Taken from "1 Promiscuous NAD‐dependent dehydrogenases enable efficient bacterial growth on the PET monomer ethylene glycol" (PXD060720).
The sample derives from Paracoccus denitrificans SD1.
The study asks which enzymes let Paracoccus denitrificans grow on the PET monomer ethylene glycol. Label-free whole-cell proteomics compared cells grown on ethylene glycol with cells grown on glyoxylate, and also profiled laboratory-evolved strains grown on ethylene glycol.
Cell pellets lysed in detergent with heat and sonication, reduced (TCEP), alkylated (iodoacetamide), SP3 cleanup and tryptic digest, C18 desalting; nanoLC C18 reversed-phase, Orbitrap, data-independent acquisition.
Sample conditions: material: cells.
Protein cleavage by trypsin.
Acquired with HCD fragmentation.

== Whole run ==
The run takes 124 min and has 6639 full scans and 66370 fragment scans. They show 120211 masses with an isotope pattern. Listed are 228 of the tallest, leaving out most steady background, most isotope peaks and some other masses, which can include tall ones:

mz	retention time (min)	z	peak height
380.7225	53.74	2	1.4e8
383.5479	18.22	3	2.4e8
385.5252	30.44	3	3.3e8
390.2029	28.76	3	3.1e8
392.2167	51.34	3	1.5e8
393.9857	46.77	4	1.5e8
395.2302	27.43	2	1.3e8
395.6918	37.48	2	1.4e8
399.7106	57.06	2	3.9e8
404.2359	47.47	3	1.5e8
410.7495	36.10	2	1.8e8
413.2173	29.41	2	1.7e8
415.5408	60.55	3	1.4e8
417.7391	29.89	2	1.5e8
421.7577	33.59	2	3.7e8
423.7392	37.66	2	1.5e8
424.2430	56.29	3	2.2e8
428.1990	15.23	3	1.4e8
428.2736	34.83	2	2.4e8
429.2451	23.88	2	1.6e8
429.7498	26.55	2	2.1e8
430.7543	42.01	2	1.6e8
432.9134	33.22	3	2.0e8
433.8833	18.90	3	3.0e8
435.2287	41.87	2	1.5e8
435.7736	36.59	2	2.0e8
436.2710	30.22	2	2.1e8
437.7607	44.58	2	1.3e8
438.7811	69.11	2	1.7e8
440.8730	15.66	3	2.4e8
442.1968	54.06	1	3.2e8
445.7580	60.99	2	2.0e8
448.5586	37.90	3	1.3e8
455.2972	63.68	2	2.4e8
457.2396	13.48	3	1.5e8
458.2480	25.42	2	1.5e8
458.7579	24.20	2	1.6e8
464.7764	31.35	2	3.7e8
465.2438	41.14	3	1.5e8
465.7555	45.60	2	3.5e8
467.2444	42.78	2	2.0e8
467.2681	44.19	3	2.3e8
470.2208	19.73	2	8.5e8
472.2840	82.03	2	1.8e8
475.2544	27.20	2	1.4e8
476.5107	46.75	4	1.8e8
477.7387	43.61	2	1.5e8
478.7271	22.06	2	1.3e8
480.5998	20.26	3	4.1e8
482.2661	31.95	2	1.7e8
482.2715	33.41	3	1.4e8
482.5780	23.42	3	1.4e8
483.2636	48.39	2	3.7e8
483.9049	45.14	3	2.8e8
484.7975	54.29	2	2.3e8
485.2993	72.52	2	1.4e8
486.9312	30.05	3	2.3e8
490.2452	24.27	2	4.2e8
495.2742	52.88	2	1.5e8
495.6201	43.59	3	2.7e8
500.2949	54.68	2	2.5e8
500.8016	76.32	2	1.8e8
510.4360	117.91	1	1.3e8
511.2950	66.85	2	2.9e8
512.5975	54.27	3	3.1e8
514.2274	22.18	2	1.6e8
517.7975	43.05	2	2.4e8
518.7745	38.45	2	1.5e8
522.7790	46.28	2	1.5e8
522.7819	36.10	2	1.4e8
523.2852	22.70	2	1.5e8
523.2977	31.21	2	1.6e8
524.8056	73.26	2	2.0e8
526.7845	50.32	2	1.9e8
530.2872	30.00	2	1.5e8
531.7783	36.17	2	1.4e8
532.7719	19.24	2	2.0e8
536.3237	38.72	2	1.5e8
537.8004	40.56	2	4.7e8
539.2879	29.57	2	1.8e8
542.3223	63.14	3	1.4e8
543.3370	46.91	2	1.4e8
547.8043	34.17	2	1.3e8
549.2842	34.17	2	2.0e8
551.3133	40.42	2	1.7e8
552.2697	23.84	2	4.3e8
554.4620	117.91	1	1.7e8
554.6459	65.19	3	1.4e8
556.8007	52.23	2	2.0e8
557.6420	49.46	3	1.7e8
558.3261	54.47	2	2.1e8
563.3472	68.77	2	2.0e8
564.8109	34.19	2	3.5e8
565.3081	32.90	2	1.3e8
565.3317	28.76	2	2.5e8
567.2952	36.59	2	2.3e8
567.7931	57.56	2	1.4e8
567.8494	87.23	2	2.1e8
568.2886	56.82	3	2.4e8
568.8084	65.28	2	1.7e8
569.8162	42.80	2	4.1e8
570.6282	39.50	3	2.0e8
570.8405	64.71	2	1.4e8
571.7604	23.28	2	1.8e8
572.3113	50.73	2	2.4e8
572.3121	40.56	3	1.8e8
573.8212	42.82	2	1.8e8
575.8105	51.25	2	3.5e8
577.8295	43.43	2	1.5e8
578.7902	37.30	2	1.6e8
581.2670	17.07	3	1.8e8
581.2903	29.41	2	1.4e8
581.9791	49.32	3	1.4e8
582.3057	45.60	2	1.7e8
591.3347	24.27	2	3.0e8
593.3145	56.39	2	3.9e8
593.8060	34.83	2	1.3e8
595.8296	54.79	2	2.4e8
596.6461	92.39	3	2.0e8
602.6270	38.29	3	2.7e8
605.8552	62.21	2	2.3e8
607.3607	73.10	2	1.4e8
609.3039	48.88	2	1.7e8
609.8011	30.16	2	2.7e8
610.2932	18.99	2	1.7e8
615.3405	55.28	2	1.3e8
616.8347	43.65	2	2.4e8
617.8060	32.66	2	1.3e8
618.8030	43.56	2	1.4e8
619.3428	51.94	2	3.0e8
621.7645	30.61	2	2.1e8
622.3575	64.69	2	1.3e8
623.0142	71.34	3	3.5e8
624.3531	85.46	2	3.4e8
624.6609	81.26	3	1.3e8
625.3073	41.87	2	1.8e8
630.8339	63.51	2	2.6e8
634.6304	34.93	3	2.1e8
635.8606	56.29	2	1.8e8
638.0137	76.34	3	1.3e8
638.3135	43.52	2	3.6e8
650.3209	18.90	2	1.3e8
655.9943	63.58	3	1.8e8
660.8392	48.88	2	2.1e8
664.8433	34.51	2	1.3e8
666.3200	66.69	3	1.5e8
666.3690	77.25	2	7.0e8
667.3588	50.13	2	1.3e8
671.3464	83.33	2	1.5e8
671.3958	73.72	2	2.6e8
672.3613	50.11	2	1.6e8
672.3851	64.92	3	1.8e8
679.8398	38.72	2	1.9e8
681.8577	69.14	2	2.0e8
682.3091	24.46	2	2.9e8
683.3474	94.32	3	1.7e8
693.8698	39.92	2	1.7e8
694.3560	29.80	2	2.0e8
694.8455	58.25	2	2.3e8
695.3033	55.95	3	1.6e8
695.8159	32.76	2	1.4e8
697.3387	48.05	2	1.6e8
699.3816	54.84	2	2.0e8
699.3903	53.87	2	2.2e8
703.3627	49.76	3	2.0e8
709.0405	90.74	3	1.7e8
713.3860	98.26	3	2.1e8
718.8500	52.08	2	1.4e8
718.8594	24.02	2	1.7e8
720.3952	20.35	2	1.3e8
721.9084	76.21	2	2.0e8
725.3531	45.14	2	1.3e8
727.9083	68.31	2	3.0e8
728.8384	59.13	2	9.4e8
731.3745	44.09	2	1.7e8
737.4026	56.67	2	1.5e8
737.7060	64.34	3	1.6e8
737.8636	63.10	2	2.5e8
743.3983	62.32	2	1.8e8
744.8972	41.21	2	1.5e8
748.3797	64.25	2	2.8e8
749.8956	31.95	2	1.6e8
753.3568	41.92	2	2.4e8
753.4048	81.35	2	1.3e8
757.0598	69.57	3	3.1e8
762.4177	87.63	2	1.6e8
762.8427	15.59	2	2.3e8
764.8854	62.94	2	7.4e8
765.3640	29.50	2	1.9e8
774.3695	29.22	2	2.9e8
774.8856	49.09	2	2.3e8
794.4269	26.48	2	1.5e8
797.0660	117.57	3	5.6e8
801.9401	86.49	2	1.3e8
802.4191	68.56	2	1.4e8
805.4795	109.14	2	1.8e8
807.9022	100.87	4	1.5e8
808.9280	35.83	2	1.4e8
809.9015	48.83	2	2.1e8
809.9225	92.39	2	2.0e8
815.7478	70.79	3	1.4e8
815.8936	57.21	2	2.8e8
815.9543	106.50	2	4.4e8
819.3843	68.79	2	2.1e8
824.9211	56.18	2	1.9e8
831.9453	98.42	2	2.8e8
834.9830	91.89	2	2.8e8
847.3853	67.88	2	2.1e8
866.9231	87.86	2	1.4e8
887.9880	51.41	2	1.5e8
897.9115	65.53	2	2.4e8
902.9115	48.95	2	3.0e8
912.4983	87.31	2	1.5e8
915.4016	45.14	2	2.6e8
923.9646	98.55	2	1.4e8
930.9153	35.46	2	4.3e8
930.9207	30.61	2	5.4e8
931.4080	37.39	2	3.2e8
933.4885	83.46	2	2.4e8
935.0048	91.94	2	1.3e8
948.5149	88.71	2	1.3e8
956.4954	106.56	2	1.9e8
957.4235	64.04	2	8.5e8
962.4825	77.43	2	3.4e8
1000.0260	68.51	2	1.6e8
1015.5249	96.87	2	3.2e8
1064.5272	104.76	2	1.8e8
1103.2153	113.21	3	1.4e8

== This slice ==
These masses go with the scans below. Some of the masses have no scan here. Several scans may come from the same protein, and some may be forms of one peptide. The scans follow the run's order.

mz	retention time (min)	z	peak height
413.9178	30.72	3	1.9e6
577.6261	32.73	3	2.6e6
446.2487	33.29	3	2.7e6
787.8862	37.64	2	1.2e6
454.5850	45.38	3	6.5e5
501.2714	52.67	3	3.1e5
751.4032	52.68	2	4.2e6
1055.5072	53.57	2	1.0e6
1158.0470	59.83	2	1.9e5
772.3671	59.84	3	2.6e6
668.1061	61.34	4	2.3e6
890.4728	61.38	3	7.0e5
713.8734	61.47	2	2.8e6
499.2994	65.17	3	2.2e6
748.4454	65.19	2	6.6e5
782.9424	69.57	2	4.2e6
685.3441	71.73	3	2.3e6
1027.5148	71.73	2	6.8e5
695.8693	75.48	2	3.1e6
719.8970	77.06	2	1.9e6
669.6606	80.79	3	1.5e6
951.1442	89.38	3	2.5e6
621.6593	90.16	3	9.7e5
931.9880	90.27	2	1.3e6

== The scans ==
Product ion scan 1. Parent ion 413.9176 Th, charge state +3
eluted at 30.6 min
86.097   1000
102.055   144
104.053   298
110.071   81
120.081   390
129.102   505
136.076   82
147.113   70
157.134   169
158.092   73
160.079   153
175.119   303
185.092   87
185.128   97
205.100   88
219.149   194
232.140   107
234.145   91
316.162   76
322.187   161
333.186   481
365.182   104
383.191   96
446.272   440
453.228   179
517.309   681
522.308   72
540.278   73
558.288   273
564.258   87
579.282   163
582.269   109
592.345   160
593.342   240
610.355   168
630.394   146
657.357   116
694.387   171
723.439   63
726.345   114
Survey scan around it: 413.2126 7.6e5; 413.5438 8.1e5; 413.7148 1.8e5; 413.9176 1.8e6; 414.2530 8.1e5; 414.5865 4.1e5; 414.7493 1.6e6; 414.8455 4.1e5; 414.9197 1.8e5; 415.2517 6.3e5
Peak identities: 86.097: imm. L/I, 157.134: internal IA-CO, 158.092: y1-NH3, 175.119: y1, 185.092: internal PS, 185.128: internal IA, 232.140: y2, 316.162: y3-NH3, 333.186: y3, 383.191: internal PSPT, 446.272: y4, 517.309: y5, 592.345: b6-H2O, 610.355: b6, 630.394: y6, 723.439: b7
First choice: VKPSPTIAITGR 98%

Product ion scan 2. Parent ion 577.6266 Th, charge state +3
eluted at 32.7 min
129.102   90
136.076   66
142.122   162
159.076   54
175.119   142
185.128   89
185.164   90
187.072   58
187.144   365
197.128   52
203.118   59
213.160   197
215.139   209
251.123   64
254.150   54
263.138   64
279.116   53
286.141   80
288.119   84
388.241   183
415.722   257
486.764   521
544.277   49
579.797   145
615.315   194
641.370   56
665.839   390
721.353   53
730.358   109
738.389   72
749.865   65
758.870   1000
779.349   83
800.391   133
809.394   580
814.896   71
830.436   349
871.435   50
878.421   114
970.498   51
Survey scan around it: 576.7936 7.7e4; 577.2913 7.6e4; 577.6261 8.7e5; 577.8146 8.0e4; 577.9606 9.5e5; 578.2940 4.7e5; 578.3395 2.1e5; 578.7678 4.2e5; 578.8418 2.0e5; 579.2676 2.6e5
Peak identities: 159.076: internal TG, 175.119: y1, 185.128: internal LA, 187.072: internal GE, 187.144: a2, 197.128: b2-H2O, 215.139: b2, 254.150: b3-H2O, 286.141: internal GVE, 288.119: internal TGE, 388.241: y3, 486.764: y9^2, 544.277: y10^2, 579.797: y11^2, 615.315: y12^2, 665.839: y13^2, 721.353: y14-H2O^2, 730.358: y14^2, 749.865: y15-H2O^2, 758.870: y15^2, 800.391: y16-H2O^2, 809.394: y16^2
First choice: ITGETAADGVELADGRR 99%

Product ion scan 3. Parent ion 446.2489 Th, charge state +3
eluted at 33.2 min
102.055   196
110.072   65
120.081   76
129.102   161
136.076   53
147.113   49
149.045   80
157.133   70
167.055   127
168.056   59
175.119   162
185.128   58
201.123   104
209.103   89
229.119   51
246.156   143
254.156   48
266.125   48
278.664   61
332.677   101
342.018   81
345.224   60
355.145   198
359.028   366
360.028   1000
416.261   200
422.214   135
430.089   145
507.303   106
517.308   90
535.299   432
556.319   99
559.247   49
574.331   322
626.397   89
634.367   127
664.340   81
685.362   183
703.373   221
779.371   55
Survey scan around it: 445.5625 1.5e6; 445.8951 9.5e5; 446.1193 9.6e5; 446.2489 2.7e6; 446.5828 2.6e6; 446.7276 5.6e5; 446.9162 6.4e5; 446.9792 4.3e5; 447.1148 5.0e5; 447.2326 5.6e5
Peak identities: 102.055: imm. E, 110.072: imm. H, 157.133: internal IA-CO, 175.119: y1, 185.128: internal IA, 201.123: internal VE-CO, 209.103: b2, 229.119: internal VE, 246.156: y2, 266.125: b3, 278.664: y6-H2O^2, 416.261: y4, 422.214: b5, 507.303: a6, 517.308: y5, 535.299: b6, 556.319: y6-H2O, 574.331: y6, 634.367: b7, 685.362: y7-H2O, 703.373: y7
First choice: AHGVGIVEGTGIAR 99%

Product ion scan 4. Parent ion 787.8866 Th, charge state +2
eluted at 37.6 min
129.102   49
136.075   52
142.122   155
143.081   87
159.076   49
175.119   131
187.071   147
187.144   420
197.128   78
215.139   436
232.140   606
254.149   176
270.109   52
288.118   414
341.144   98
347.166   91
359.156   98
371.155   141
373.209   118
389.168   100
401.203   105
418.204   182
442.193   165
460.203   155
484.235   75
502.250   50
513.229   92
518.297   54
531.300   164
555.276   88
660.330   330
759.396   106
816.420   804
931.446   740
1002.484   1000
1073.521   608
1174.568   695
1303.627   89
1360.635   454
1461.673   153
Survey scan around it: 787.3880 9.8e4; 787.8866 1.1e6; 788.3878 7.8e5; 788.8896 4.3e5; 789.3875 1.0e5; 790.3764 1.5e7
Against scan 2, this peptide measures about 156.10 Da lighter. The peaks in common include that scan's b2 and y1. Moved by the same mass: scan 2's y3 to 232.140 (y2 here).
Peak identities: 143.081: internal AA, 159.076: internal TG, 175.119: y1, 187.071: internal GE, 187.144: a2, 197.128: b2-H2O, 215.139: b2, 232.140: y2, 254.149: b3-H2O, 270.109: internal TGE-H2O, 288.118: internal TGE, 347.166: y3, 359.156: internal GETA, 373.209: a4, 389.168: internal TGET, 401.203: b4, 418.204: y4, 484.235: b5-H2O, 502.250: b5, 555.276: b6-H2O, 660.330: y6, 759.396: y7, 816.420: y8, 931.446: y9, 1002.484: y10, 1073.521: y11, 1174.568: y12, 1360.635: y14, 1461.673: y15
First choice: ITGETAADGVELADGR 99%

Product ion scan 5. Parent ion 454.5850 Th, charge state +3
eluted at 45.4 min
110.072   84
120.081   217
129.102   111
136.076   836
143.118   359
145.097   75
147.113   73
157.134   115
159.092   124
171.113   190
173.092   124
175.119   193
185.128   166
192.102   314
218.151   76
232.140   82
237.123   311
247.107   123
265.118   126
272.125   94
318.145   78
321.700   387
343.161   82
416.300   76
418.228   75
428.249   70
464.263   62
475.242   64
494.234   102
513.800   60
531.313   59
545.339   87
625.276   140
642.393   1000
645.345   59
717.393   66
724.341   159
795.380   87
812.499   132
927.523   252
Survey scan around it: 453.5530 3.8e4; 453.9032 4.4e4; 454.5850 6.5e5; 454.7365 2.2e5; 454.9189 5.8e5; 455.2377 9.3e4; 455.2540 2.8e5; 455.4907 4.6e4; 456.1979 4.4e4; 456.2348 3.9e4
Peak identities: 136.076: imm. Y, 143.118: internal AV-CO, 145.097: internal TA-CO, 171.113: internal AV, 173.092: internal TA, 175.119: y1, 237.123: a2, 247.107: b2-H2O, 265.118: b2, 272.125: internal VDG, 318.145: b3-H2O, 321.700: y5^2, 343.161: internal AVDG, 416.300: y3, 464.263: y8^2, 513.800: y9^2, 545.339: y4, 642.393: y5, 812.499: y7, 927.523: y8
First choice: YTAVDGIPELKR 99%

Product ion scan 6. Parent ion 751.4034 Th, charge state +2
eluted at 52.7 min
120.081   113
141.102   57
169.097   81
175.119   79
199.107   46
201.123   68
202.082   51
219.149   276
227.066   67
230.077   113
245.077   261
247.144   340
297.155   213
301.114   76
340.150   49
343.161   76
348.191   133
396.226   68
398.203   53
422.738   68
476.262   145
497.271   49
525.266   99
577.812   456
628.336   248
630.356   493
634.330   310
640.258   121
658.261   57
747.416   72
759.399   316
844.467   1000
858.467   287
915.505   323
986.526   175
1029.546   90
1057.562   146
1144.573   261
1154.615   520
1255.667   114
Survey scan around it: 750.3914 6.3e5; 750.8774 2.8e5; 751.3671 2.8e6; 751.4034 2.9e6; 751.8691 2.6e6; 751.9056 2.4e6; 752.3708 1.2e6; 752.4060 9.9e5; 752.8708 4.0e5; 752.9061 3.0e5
Peak identities: 120.081: imm. F, 141.102: internal PA-CO, 169.097: internal PA, 175.119: y1, 199.107: internal TP, 201.123: internal VT, 219.149: a2, 247.144: b2, 297.155: internal PAQ, 348.191: b3, 396.226: internal PAQV, 398.203: internal TPAQ, 525.266: internal PAQVE, 577.812: y11^2, 628.336: y12^2, 630.356: y6, 759.399: y7, 858.467: y8, 986.526: y9, 1057.562: y10, 1154.615: y11, 1255.667: y12
First choice: FVTPAQVEPGLTSR 99%

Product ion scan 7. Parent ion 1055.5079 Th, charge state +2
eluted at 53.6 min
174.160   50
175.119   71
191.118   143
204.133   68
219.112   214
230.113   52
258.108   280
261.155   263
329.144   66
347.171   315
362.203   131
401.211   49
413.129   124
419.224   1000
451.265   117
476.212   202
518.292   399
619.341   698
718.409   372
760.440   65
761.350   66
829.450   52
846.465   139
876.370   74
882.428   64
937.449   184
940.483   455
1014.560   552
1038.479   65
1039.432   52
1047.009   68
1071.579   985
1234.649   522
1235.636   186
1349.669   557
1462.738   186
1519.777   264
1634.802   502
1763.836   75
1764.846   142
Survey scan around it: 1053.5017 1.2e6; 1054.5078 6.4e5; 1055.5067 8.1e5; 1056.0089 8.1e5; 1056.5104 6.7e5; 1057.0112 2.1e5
Peak identities: 191.118: a2, 204.133: y2, 219.112: b2, 230.113: internal QE-CO, 258.108: internal QE, 261.155: y3, 329.144: internal AQE, 347.171: b3, 362.203: y4, 401.211: y5-H2O, 419.224: y5, 476.212: b4, 518.292: y6, 619.341: y7, 718.409: y8, 761.350: b7, 829.450: y9-NH3, 846.465: y9, 876.370: b8, 882.428: y18^2, 937.449: y19-H2O^2, 1014.560: y11, 1039.432: b9, 1071.579: y12, 1234.649: y13, 1349.669: y14, 1462.738: y15, 1519.777: y16, 1634.802: y17, 1763.836: y18, 1764.846: y18 13C
First choice: FAQEN(deam)GLDYGPAQVTVGTGGK 99%

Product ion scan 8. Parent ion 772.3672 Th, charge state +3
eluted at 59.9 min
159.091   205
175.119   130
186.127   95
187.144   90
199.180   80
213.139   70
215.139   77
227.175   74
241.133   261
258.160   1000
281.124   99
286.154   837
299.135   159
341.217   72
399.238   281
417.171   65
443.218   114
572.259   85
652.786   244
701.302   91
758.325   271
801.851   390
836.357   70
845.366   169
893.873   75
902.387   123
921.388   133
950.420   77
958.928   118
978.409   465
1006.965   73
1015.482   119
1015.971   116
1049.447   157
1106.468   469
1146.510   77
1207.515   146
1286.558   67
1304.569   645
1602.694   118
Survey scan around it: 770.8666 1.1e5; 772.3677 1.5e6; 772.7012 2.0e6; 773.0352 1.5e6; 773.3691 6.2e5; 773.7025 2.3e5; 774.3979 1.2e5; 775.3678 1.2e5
Peak identities: 159.091: imm. W, 175.119: y1, 199.180: internal IL-CO, 227.175: internal IL, 258.160: a2, 281.124: internal NSP-H2O, 286.154: b2, 299.135: internal NSP, 341.217: internal ILN, 399.238: b3, 443.218: y3, 572.259: y4, 652.786: y12^2, 701.302: y5, 758.325: y6, 801.851: y15^2, 836.357: y16-H2O^2, 845.366: y16^2, 893.873: y17-NH3^2, 902.387: y17^2, 921.388: y7, 950.420: y18-NH3^2, 958.928: y18^2, 978.409: y8, 1006.965: y19-NH3^2, 1049.447: y9, 1106.468: y10, 1207.515: y11, 1286.558: y12-H2O, 1304.569: y12, 1602.694: y15
First choice: WVILNSPSNPTGAGYGEEHMR 99%

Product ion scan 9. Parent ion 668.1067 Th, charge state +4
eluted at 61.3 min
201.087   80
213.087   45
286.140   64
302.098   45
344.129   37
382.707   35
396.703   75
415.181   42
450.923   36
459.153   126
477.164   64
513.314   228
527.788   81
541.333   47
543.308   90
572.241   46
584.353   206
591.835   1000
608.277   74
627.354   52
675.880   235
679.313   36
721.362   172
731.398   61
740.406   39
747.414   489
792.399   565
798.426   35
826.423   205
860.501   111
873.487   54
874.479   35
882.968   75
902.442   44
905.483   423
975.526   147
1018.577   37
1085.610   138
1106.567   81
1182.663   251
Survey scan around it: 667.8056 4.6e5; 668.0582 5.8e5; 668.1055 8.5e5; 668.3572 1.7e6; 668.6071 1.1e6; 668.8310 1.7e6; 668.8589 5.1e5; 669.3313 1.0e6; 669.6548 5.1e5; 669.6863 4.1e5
Peak identities: 286.140: internal IGD, 302.098: internal GDE, 396.703: b9^2, 415.181: internal IGDE, 450.923: y12^3, 541.333: y5, 543.308: y9^2, 591.835: y10^2, 608.277: b7, 627.354: y11^2, 675.880: y12^2, 721.362: b8, 731.398: y13-H2O^2, 740.406: y13^2, 792.399: b9, 826.423: y15^2, 882.968: y16^2, 905.483: b10, 1018.577: b11, 1085.610: y9, 1182.663: y10
First choice: ALGHDGGIAIIGDEPAPPYQRPPLSK 90%

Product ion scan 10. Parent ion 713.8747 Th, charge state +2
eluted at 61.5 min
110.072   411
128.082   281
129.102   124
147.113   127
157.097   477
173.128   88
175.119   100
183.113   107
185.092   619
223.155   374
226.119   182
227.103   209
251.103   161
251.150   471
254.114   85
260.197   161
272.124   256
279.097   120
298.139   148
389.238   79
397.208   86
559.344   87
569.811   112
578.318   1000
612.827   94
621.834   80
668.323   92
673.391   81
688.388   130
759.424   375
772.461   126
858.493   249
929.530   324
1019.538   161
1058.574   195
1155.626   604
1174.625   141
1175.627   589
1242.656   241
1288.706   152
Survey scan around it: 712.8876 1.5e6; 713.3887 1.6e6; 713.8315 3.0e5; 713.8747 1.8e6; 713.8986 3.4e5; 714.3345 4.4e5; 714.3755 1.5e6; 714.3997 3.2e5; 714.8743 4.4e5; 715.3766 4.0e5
Peak identities: 129.102: y1-H2O, 147.113: y1, 157.097: a2, 185.092: b2, 227.103: internal PE, 254.114: b3-H2O, 260.197: y2, 272.124: b3, 298.139: internal PEA, 389.238: y3, 397.208: internal PEAV, 559.344: y5, 578.318: y11^2, 612.827: y12-H2O^2, 621.834: y12^2, 668.323: b7, 688.388: y6, 759.424: y7, 858.493: y8, 929.530: y9, 1058.574: y10, 1155.626: y11, 1242.656: y12
First choice: SPSPEAVAEAVELK 99%

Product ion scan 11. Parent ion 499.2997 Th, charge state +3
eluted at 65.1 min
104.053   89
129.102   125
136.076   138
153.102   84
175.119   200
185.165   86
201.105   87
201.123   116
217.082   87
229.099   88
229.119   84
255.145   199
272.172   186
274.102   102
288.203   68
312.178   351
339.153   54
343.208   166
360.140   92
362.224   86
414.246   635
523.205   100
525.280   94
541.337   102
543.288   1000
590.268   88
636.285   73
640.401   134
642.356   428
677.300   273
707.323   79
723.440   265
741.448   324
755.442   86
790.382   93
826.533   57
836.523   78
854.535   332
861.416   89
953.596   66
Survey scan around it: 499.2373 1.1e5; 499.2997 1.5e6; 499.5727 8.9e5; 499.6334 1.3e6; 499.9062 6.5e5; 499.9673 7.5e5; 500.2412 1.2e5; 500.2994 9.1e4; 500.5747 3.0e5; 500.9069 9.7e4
Peak identities: 175.119: y1, 201.123: internal VT, 229.119: internal EV, 255.145: y2-NH3, 272.172: y2, 343.208: y3, 362.224: b7-H2O^2, 414.246: y4, 525.280: y5-H2O, 541.337: b5, 543.288: y5, 640.401: b6, 642.356: y6, 723.440: b7-H2O, 741.448: b7, 755.442: y7, 826.533: a8, 836.523: b8-H2O, 854.535: b8, 953.596: b9
First choice: KLGLEVTLVEAAPR 99%

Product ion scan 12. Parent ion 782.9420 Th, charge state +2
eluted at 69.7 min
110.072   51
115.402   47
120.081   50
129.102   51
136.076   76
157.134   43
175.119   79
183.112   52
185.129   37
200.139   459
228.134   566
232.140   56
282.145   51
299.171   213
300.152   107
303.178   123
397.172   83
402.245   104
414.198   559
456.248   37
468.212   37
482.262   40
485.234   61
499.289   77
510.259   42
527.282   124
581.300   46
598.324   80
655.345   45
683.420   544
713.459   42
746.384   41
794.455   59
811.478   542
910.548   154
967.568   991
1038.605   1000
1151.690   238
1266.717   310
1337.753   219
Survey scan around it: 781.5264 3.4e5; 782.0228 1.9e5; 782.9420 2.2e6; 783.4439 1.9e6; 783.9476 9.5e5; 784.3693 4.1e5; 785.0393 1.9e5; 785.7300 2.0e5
Peak identities: 157.134: internal LA-CO, 175.119: y1, 185.129: internal LA, 200.139: a2, 228.134: b2, 232.140: y2, 282.145: b3-NH3, 299.171: b3, 303.178: y3, 397.172: b4-NH3, 402.245: y4, 414.198: b4, 499.289: a5, 510.259: b5-NH3, 527.282: b5, 598.324: b6, 655.345: b7, 683.420: y7, 794.455: y8-NH3, 811.478: y8, 910.548: y9, 967.568: y10, 1038.605: y11, 1151.690: y12, 1266.717: y13, 1337.753: y14
First choice: NLADIAGVQPALVAGR 99%

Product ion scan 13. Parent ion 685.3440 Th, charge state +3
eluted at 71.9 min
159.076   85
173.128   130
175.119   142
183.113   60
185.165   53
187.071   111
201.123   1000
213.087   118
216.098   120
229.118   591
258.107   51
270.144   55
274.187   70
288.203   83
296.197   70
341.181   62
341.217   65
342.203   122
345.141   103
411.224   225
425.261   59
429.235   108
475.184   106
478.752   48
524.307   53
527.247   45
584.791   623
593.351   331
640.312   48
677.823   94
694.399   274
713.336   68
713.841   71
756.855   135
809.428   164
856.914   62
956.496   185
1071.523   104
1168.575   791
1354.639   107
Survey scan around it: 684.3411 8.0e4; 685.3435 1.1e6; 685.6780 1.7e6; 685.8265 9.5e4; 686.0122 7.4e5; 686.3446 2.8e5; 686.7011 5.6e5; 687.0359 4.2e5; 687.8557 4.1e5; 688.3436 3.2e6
Peak identities: 159.076: internal SA, 175.119: y1, 187.071: internal GE, 201.123: a2, 213.087: internal PD, 216.098: internal SAG, 229.118: b2, 258.107: internal AGE, 270.144: internal TPA, 288.203: y2, 342.203: b3, 345.141: internal SAGE, 411.224: b4-H2O, 425.261: y3, 429.235: b4, 475.184: internal PDFD, 478.752: y8^2, 524.307: b5-H2O, 584.791: y10^2, 593.351: y5, 640.312: y11-H2O^2, 677.823: y12^2, 694.399: y6, 713.336: y13^2, 713.841: y13^2 13C, 756.855: y14^2, 809.428: y7, 856.914: y16^2, 956.496: y8, 1071.523: y9, 1168.575: y10, 1354.639: y12
First choice: DIISLSAGEPDFDTPAHIR 99%

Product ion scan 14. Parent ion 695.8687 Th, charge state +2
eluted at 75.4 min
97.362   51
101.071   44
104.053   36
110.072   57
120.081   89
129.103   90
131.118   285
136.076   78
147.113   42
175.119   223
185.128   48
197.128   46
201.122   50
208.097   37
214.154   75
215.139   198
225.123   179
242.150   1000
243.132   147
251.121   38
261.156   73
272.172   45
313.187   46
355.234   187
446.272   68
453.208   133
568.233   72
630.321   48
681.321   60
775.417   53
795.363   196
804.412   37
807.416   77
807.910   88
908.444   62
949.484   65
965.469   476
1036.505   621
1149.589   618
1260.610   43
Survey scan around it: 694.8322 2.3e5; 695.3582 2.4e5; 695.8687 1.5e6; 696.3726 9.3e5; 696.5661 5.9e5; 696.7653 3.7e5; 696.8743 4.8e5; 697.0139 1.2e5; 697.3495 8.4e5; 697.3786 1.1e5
Peak identities: 101.071: imm. Q, 136.076: imm. Y, 175.119: y1, 185.128: internal IA, 214.154: a2, 225.123: b2-NH3, 242.150: b2, 313.187: internal QIA, 355.234: b3, 453.208: y3, 568.233: y4, 630.321: y11-H2O^2, 681.321: y5, 795.363: y6, 908.444: y7, 965.469: y8, 1036.505: y9, 1149.589: y10, 1260.610: y11-NH3
First choice: LQIAGLNLDYDR 99%

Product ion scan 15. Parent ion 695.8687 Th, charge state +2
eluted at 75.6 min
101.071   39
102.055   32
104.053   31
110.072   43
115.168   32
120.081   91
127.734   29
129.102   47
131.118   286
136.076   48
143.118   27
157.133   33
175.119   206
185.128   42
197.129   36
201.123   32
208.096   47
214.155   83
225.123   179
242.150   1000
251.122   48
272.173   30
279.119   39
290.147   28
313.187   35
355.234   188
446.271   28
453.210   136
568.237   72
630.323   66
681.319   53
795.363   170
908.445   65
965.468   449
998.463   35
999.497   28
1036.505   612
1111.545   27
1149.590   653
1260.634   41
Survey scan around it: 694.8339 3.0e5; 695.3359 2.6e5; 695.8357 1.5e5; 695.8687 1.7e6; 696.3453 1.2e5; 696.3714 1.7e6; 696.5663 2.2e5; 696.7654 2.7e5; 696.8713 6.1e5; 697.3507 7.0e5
The same precursor as scan 14 and at about the same time. Recurring here: that scan's y3, y4, y5, y6, y7, y8, y9 and y10.
Peak identities: 101.071: imm. Q, 136.076: imm. Y, 157.133: internal IA-CO, 175.119: y1, 185.128: internal IA, 214.155: a2, 225.123: b2-NH3, 242.150: b2, 290.147: y2, 313.187: internal QIA, 355.234: b3, 453.210: y3, 568.237: y4, 630.323: y11-H2O^2, 681.319: y5, 795.363: y6, 908.445: y7, 965.468: y8, 1036.505: y9, 1149.590: y10
First choice: LQIAGLNLDYDR 99%

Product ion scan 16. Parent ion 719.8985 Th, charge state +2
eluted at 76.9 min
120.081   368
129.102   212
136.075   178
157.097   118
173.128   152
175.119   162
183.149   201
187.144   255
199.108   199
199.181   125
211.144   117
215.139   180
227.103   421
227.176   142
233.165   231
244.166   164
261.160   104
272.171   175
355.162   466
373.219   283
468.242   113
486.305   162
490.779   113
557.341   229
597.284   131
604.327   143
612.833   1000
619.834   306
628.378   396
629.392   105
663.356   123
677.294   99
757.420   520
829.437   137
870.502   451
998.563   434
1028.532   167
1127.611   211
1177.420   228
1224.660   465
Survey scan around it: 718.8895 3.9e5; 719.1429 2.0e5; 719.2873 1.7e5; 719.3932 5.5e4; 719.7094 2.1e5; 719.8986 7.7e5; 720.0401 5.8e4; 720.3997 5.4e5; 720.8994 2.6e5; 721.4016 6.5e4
Peak identities: 175.119: y1, 187.144: a2, 199.108: internal TP, 215.139: b2, 227.103: internal PE, 272.171: y2, 355.162: internal PEQ, 373.219: y3, 468.242: internal PEQL, 486.305: y4, 490.779: y9-H2O^2, 557.341: y5, 597.284: internal PEQLE, 612.833: y11^2, 628.378: y6, 663.356: y12^2, 757.420: y7, 870.502: y8, 998.563: y9, 1127.611: y10, 1224.660: y11
First choice: ITPEQLEAAITPR 99%

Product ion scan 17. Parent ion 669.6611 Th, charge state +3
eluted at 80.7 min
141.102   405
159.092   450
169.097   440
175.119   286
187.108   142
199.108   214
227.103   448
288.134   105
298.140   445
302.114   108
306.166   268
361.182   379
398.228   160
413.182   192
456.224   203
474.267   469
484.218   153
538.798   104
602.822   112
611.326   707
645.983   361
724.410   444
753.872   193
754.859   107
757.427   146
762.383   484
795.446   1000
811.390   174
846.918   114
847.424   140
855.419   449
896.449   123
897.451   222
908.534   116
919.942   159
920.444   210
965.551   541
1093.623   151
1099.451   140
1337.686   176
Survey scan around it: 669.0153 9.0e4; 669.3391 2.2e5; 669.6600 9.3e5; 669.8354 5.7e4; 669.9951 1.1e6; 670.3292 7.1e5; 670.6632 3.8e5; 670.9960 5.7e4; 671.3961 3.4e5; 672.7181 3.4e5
Peak identities: 141.102: a2, 159.092: imm. W, 169.097: b2, 175.119: y1, 199.108: internal PE-CO, 227.103: internal PE, 298.140: b3, 302.114: internal WD, 306.166: y5^2, 361.182: y3, 398.228: y7^2, 413.182: internal PEW, 456.224: a4, 474.267: y4, 484.218: b4, 538.798: y10-NH3^2, 602.822: y11-H2O^2, 611.326: y5, 645.983: y16^3, 724.410: y6, 753.872: y13-NH3^2, 762.383: y13^2, 795.446: y7, 846.918: y14-NH3^2, 847.424: y14-NH3^2 13C, 855.419: y14^2, 908.534: y8, 919.942: y15^2, 920.444: y15^2 13C, 965.551: y9, 1099.451: b9, 1337.686: y12
First choice: APEWWDEQGIALHLGER 99%

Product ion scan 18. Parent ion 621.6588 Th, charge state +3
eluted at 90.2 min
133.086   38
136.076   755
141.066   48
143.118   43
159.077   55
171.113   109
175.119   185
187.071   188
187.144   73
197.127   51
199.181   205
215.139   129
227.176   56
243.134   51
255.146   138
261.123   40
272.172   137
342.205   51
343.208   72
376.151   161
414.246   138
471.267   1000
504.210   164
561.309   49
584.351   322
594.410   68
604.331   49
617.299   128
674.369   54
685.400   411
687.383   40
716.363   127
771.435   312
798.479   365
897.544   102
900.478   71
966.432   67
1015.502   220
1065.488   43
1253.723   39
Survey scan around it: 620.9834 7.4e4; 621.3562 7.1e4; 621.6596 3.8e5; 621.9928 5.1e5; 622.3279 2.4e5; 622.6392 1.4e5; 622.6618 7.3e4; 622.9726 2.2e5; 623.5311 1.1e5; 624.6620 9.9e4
Peak identities: 136.076: imm. Y, 143.118: internal LG-CO, 159.077: a2, 171.113: internal LG, 175.119: y1, 187.071: b2, 187.144: internal LT-CO, 197.127: internal LT-H2O, 215.139: internal LT, 255.146: y2-NH3, 261.123: internal YP, 272.172: y2, 343.208: y3, 376.151: internal PYD, 414.246: y4, 471.267: y5, 504.210: internal PYDQ, 584.351: y6, 685.400: y7, 716.363: internal PYDQLV, 798.479: y8, 897.544: y9, 1065.488: b9, 1253.723: y12
First choice: GEYPYDQLVLTLGAAPR 99%

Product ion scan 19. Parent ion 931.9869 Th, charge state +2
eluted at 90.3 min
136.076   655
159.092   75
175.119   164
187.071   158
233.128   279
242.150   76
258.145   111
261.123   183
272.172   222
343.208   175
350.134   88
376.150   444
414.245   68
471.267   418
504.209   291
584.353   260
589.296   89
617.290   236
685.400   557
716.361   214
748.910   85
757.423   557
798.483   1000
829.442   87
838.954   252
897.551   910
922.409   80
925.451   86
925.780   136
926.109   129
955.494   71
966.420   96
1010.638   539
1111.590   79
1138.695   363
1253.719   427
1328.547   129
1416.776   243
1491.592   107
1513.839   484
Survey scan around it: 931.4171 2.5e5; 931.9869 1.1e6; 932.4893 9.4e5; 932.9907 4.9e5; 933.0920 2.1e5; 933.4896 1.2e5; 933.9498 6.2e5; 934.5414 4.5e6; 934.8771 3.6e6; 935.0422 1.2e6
The same neutral mass as scan 18, at another charge and at about the same time. Shared peaks include that scan's y3, y4, y5, y6, y7, y8, y9 and y12.
Peak identities: 136.076: imm. Y, 175.119: y1, 187.071: b2, 233.128: internal YP-CO, 242.150: internal QL, 261.123: internal YP, 272.172: y2, 343.208: y3, 350.134: b3, 376.150: internal PYD, 414.245: y4, 471.267: y5, 504.209: internal PYDQ, 584.353: y6, 617.290: internal PYDQL, 685.400: y7, 716.361: internal PYDQLV, 748.910: y14-NH3^2, 757.423: y14^2, 798.483: y8, 838.954: y15^2, 897.551: y9, 966.420: b8, 1010.638: y10, 1138.695: y11, 1253.719: y12, 1416.776: y13, 1513.839: y14
First choice: GEYPYDQLVLTLGAAPR 99%

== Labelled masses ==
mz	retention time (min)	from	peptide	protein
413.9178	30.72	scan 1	VKPSPTIAITGR	Aminotransferase (A1B0K5)
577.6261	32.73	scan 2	ITGETAADGVELADGRR	FAD-dependent pyridine nucleotide-disulfide oxidoreductase (A1B4H1)
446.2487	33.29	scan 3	AHGVGIVEGTGIAR	FAD-dependent pyridine nucleotide-disulfide oxidoreductase (A1B4H1)
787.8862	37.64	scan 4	ITGETAADGVELADGR	FAD-dependent pyridine nucleotide-disulfide oxidoreductase (A1B4H1)
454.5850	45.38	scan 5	YTAVDGIPELKR	Aminotransferase (A1B0K5)
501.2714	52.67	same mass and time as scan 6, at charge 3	FVTPAQVEPGLTSR	Aminotransferase (A1B0K5)
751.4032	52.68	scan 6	FVTPAQVEPGLTSR	Aminotransferase (A1B0K5)
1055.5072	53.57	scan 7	FAQEN(deam)GLDYGPAQVTVGTGGK	Aminotransferase (A1B0K5)
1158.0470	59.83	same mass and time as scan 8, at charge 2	WVILNSPSNPTGAGYGEEHMR	Aminotransferase (A1B0K5)
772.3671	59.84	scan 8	WVILNSPSNPTGAGYGEEHMR	Aminotransferase (A1B0K5)
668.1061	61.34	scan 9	ALGHDGGIAIIGDEPAPPYQRPPLSK	FAD-dependent pyridine nucleotide-disulfide oxidoreductase (A1B4H1)
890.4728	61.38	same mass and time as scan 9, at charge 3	ALGHDGGIAIIGDEPAPPYQRPPLSK	FAD-dependent pyridine nucleotide-disulfide oxidoreductase (A1B4H1)
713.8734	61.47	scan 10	SPSPEAVAEAVELK	FAD-dependent pyridine nucleotide-disulfide oxidoreductase (A1B4H1)
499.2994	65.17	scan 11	KLGLEVTLVEAAPR	FAD-dependent pyridine nucleotide-disulfide oxidoreductase (A1B4H1)
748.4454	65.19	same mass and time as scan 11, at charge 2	KLGLEVTLVEAAPR	FAD-dependent pyridine nucleotide-disulfide oxidoreductase (A1B4H1)
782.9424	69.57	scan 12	NLADIAGVQPALVAGR	FAD-dependent pyridine nucleotide-disulfide oxidoreductase (A1B4H1)
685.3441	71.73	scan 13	DIISLSAGEPDFDTPAHIR	Aminotransferase (A1B0K5)
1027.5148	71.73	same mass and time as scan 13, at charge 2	DIISLSAGEPDFDTPAHIR	Aminotransferase (A1B0K5)
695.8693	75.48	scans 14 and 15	LQIAGLNLDYDR	FAD-dependent pyridine nucleotide-disulfide oxidoreductase (A1B4H1)
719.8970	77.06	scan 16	ITPEQLEAAITPR	Aminotransferase (A1B0K5)
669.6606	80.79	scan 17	APEWWDEQGIALHLGER	FAD-dependent pyridine nucleotide-disulfide oxidoreductase (A1B4H1)
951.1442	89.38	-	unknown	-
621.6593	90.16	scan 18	GEYPYDQLVLTLGAAPR	FAD-dependent pyridine nucleotide-disulfide oxidoreductase (A1B4H1)
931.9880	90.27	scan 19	GEYPYDQLVLTLGAAPR	FAD-dependent pyridine nucleotide-disulfide oxidoreductase (A1B4H1)

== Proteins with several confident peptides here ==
- Scans 1, 5, 6, 7, 8, 13 and 16: 7 peptides of Aminotransferase (Pden_0938, A1B0K5). These scans cover residues 11-22, 32-50, 64-75, 81-101, 152-164, 167-187 and 217-230 of its 400 residues.
- Scans 2, 3, 4, 9, 10, 11, 12, 14, 15, 17, 18 and 19: 10 peptides of FAD-dependent pyridine nucleotide-disulfide oxidoreductase (Pden_2324, A1B4H1). These scans cover residues 21-46, 62-78, 94-110, 128-143, 163-176, 196-226, 326-337 and 381-394 of its 398 residues.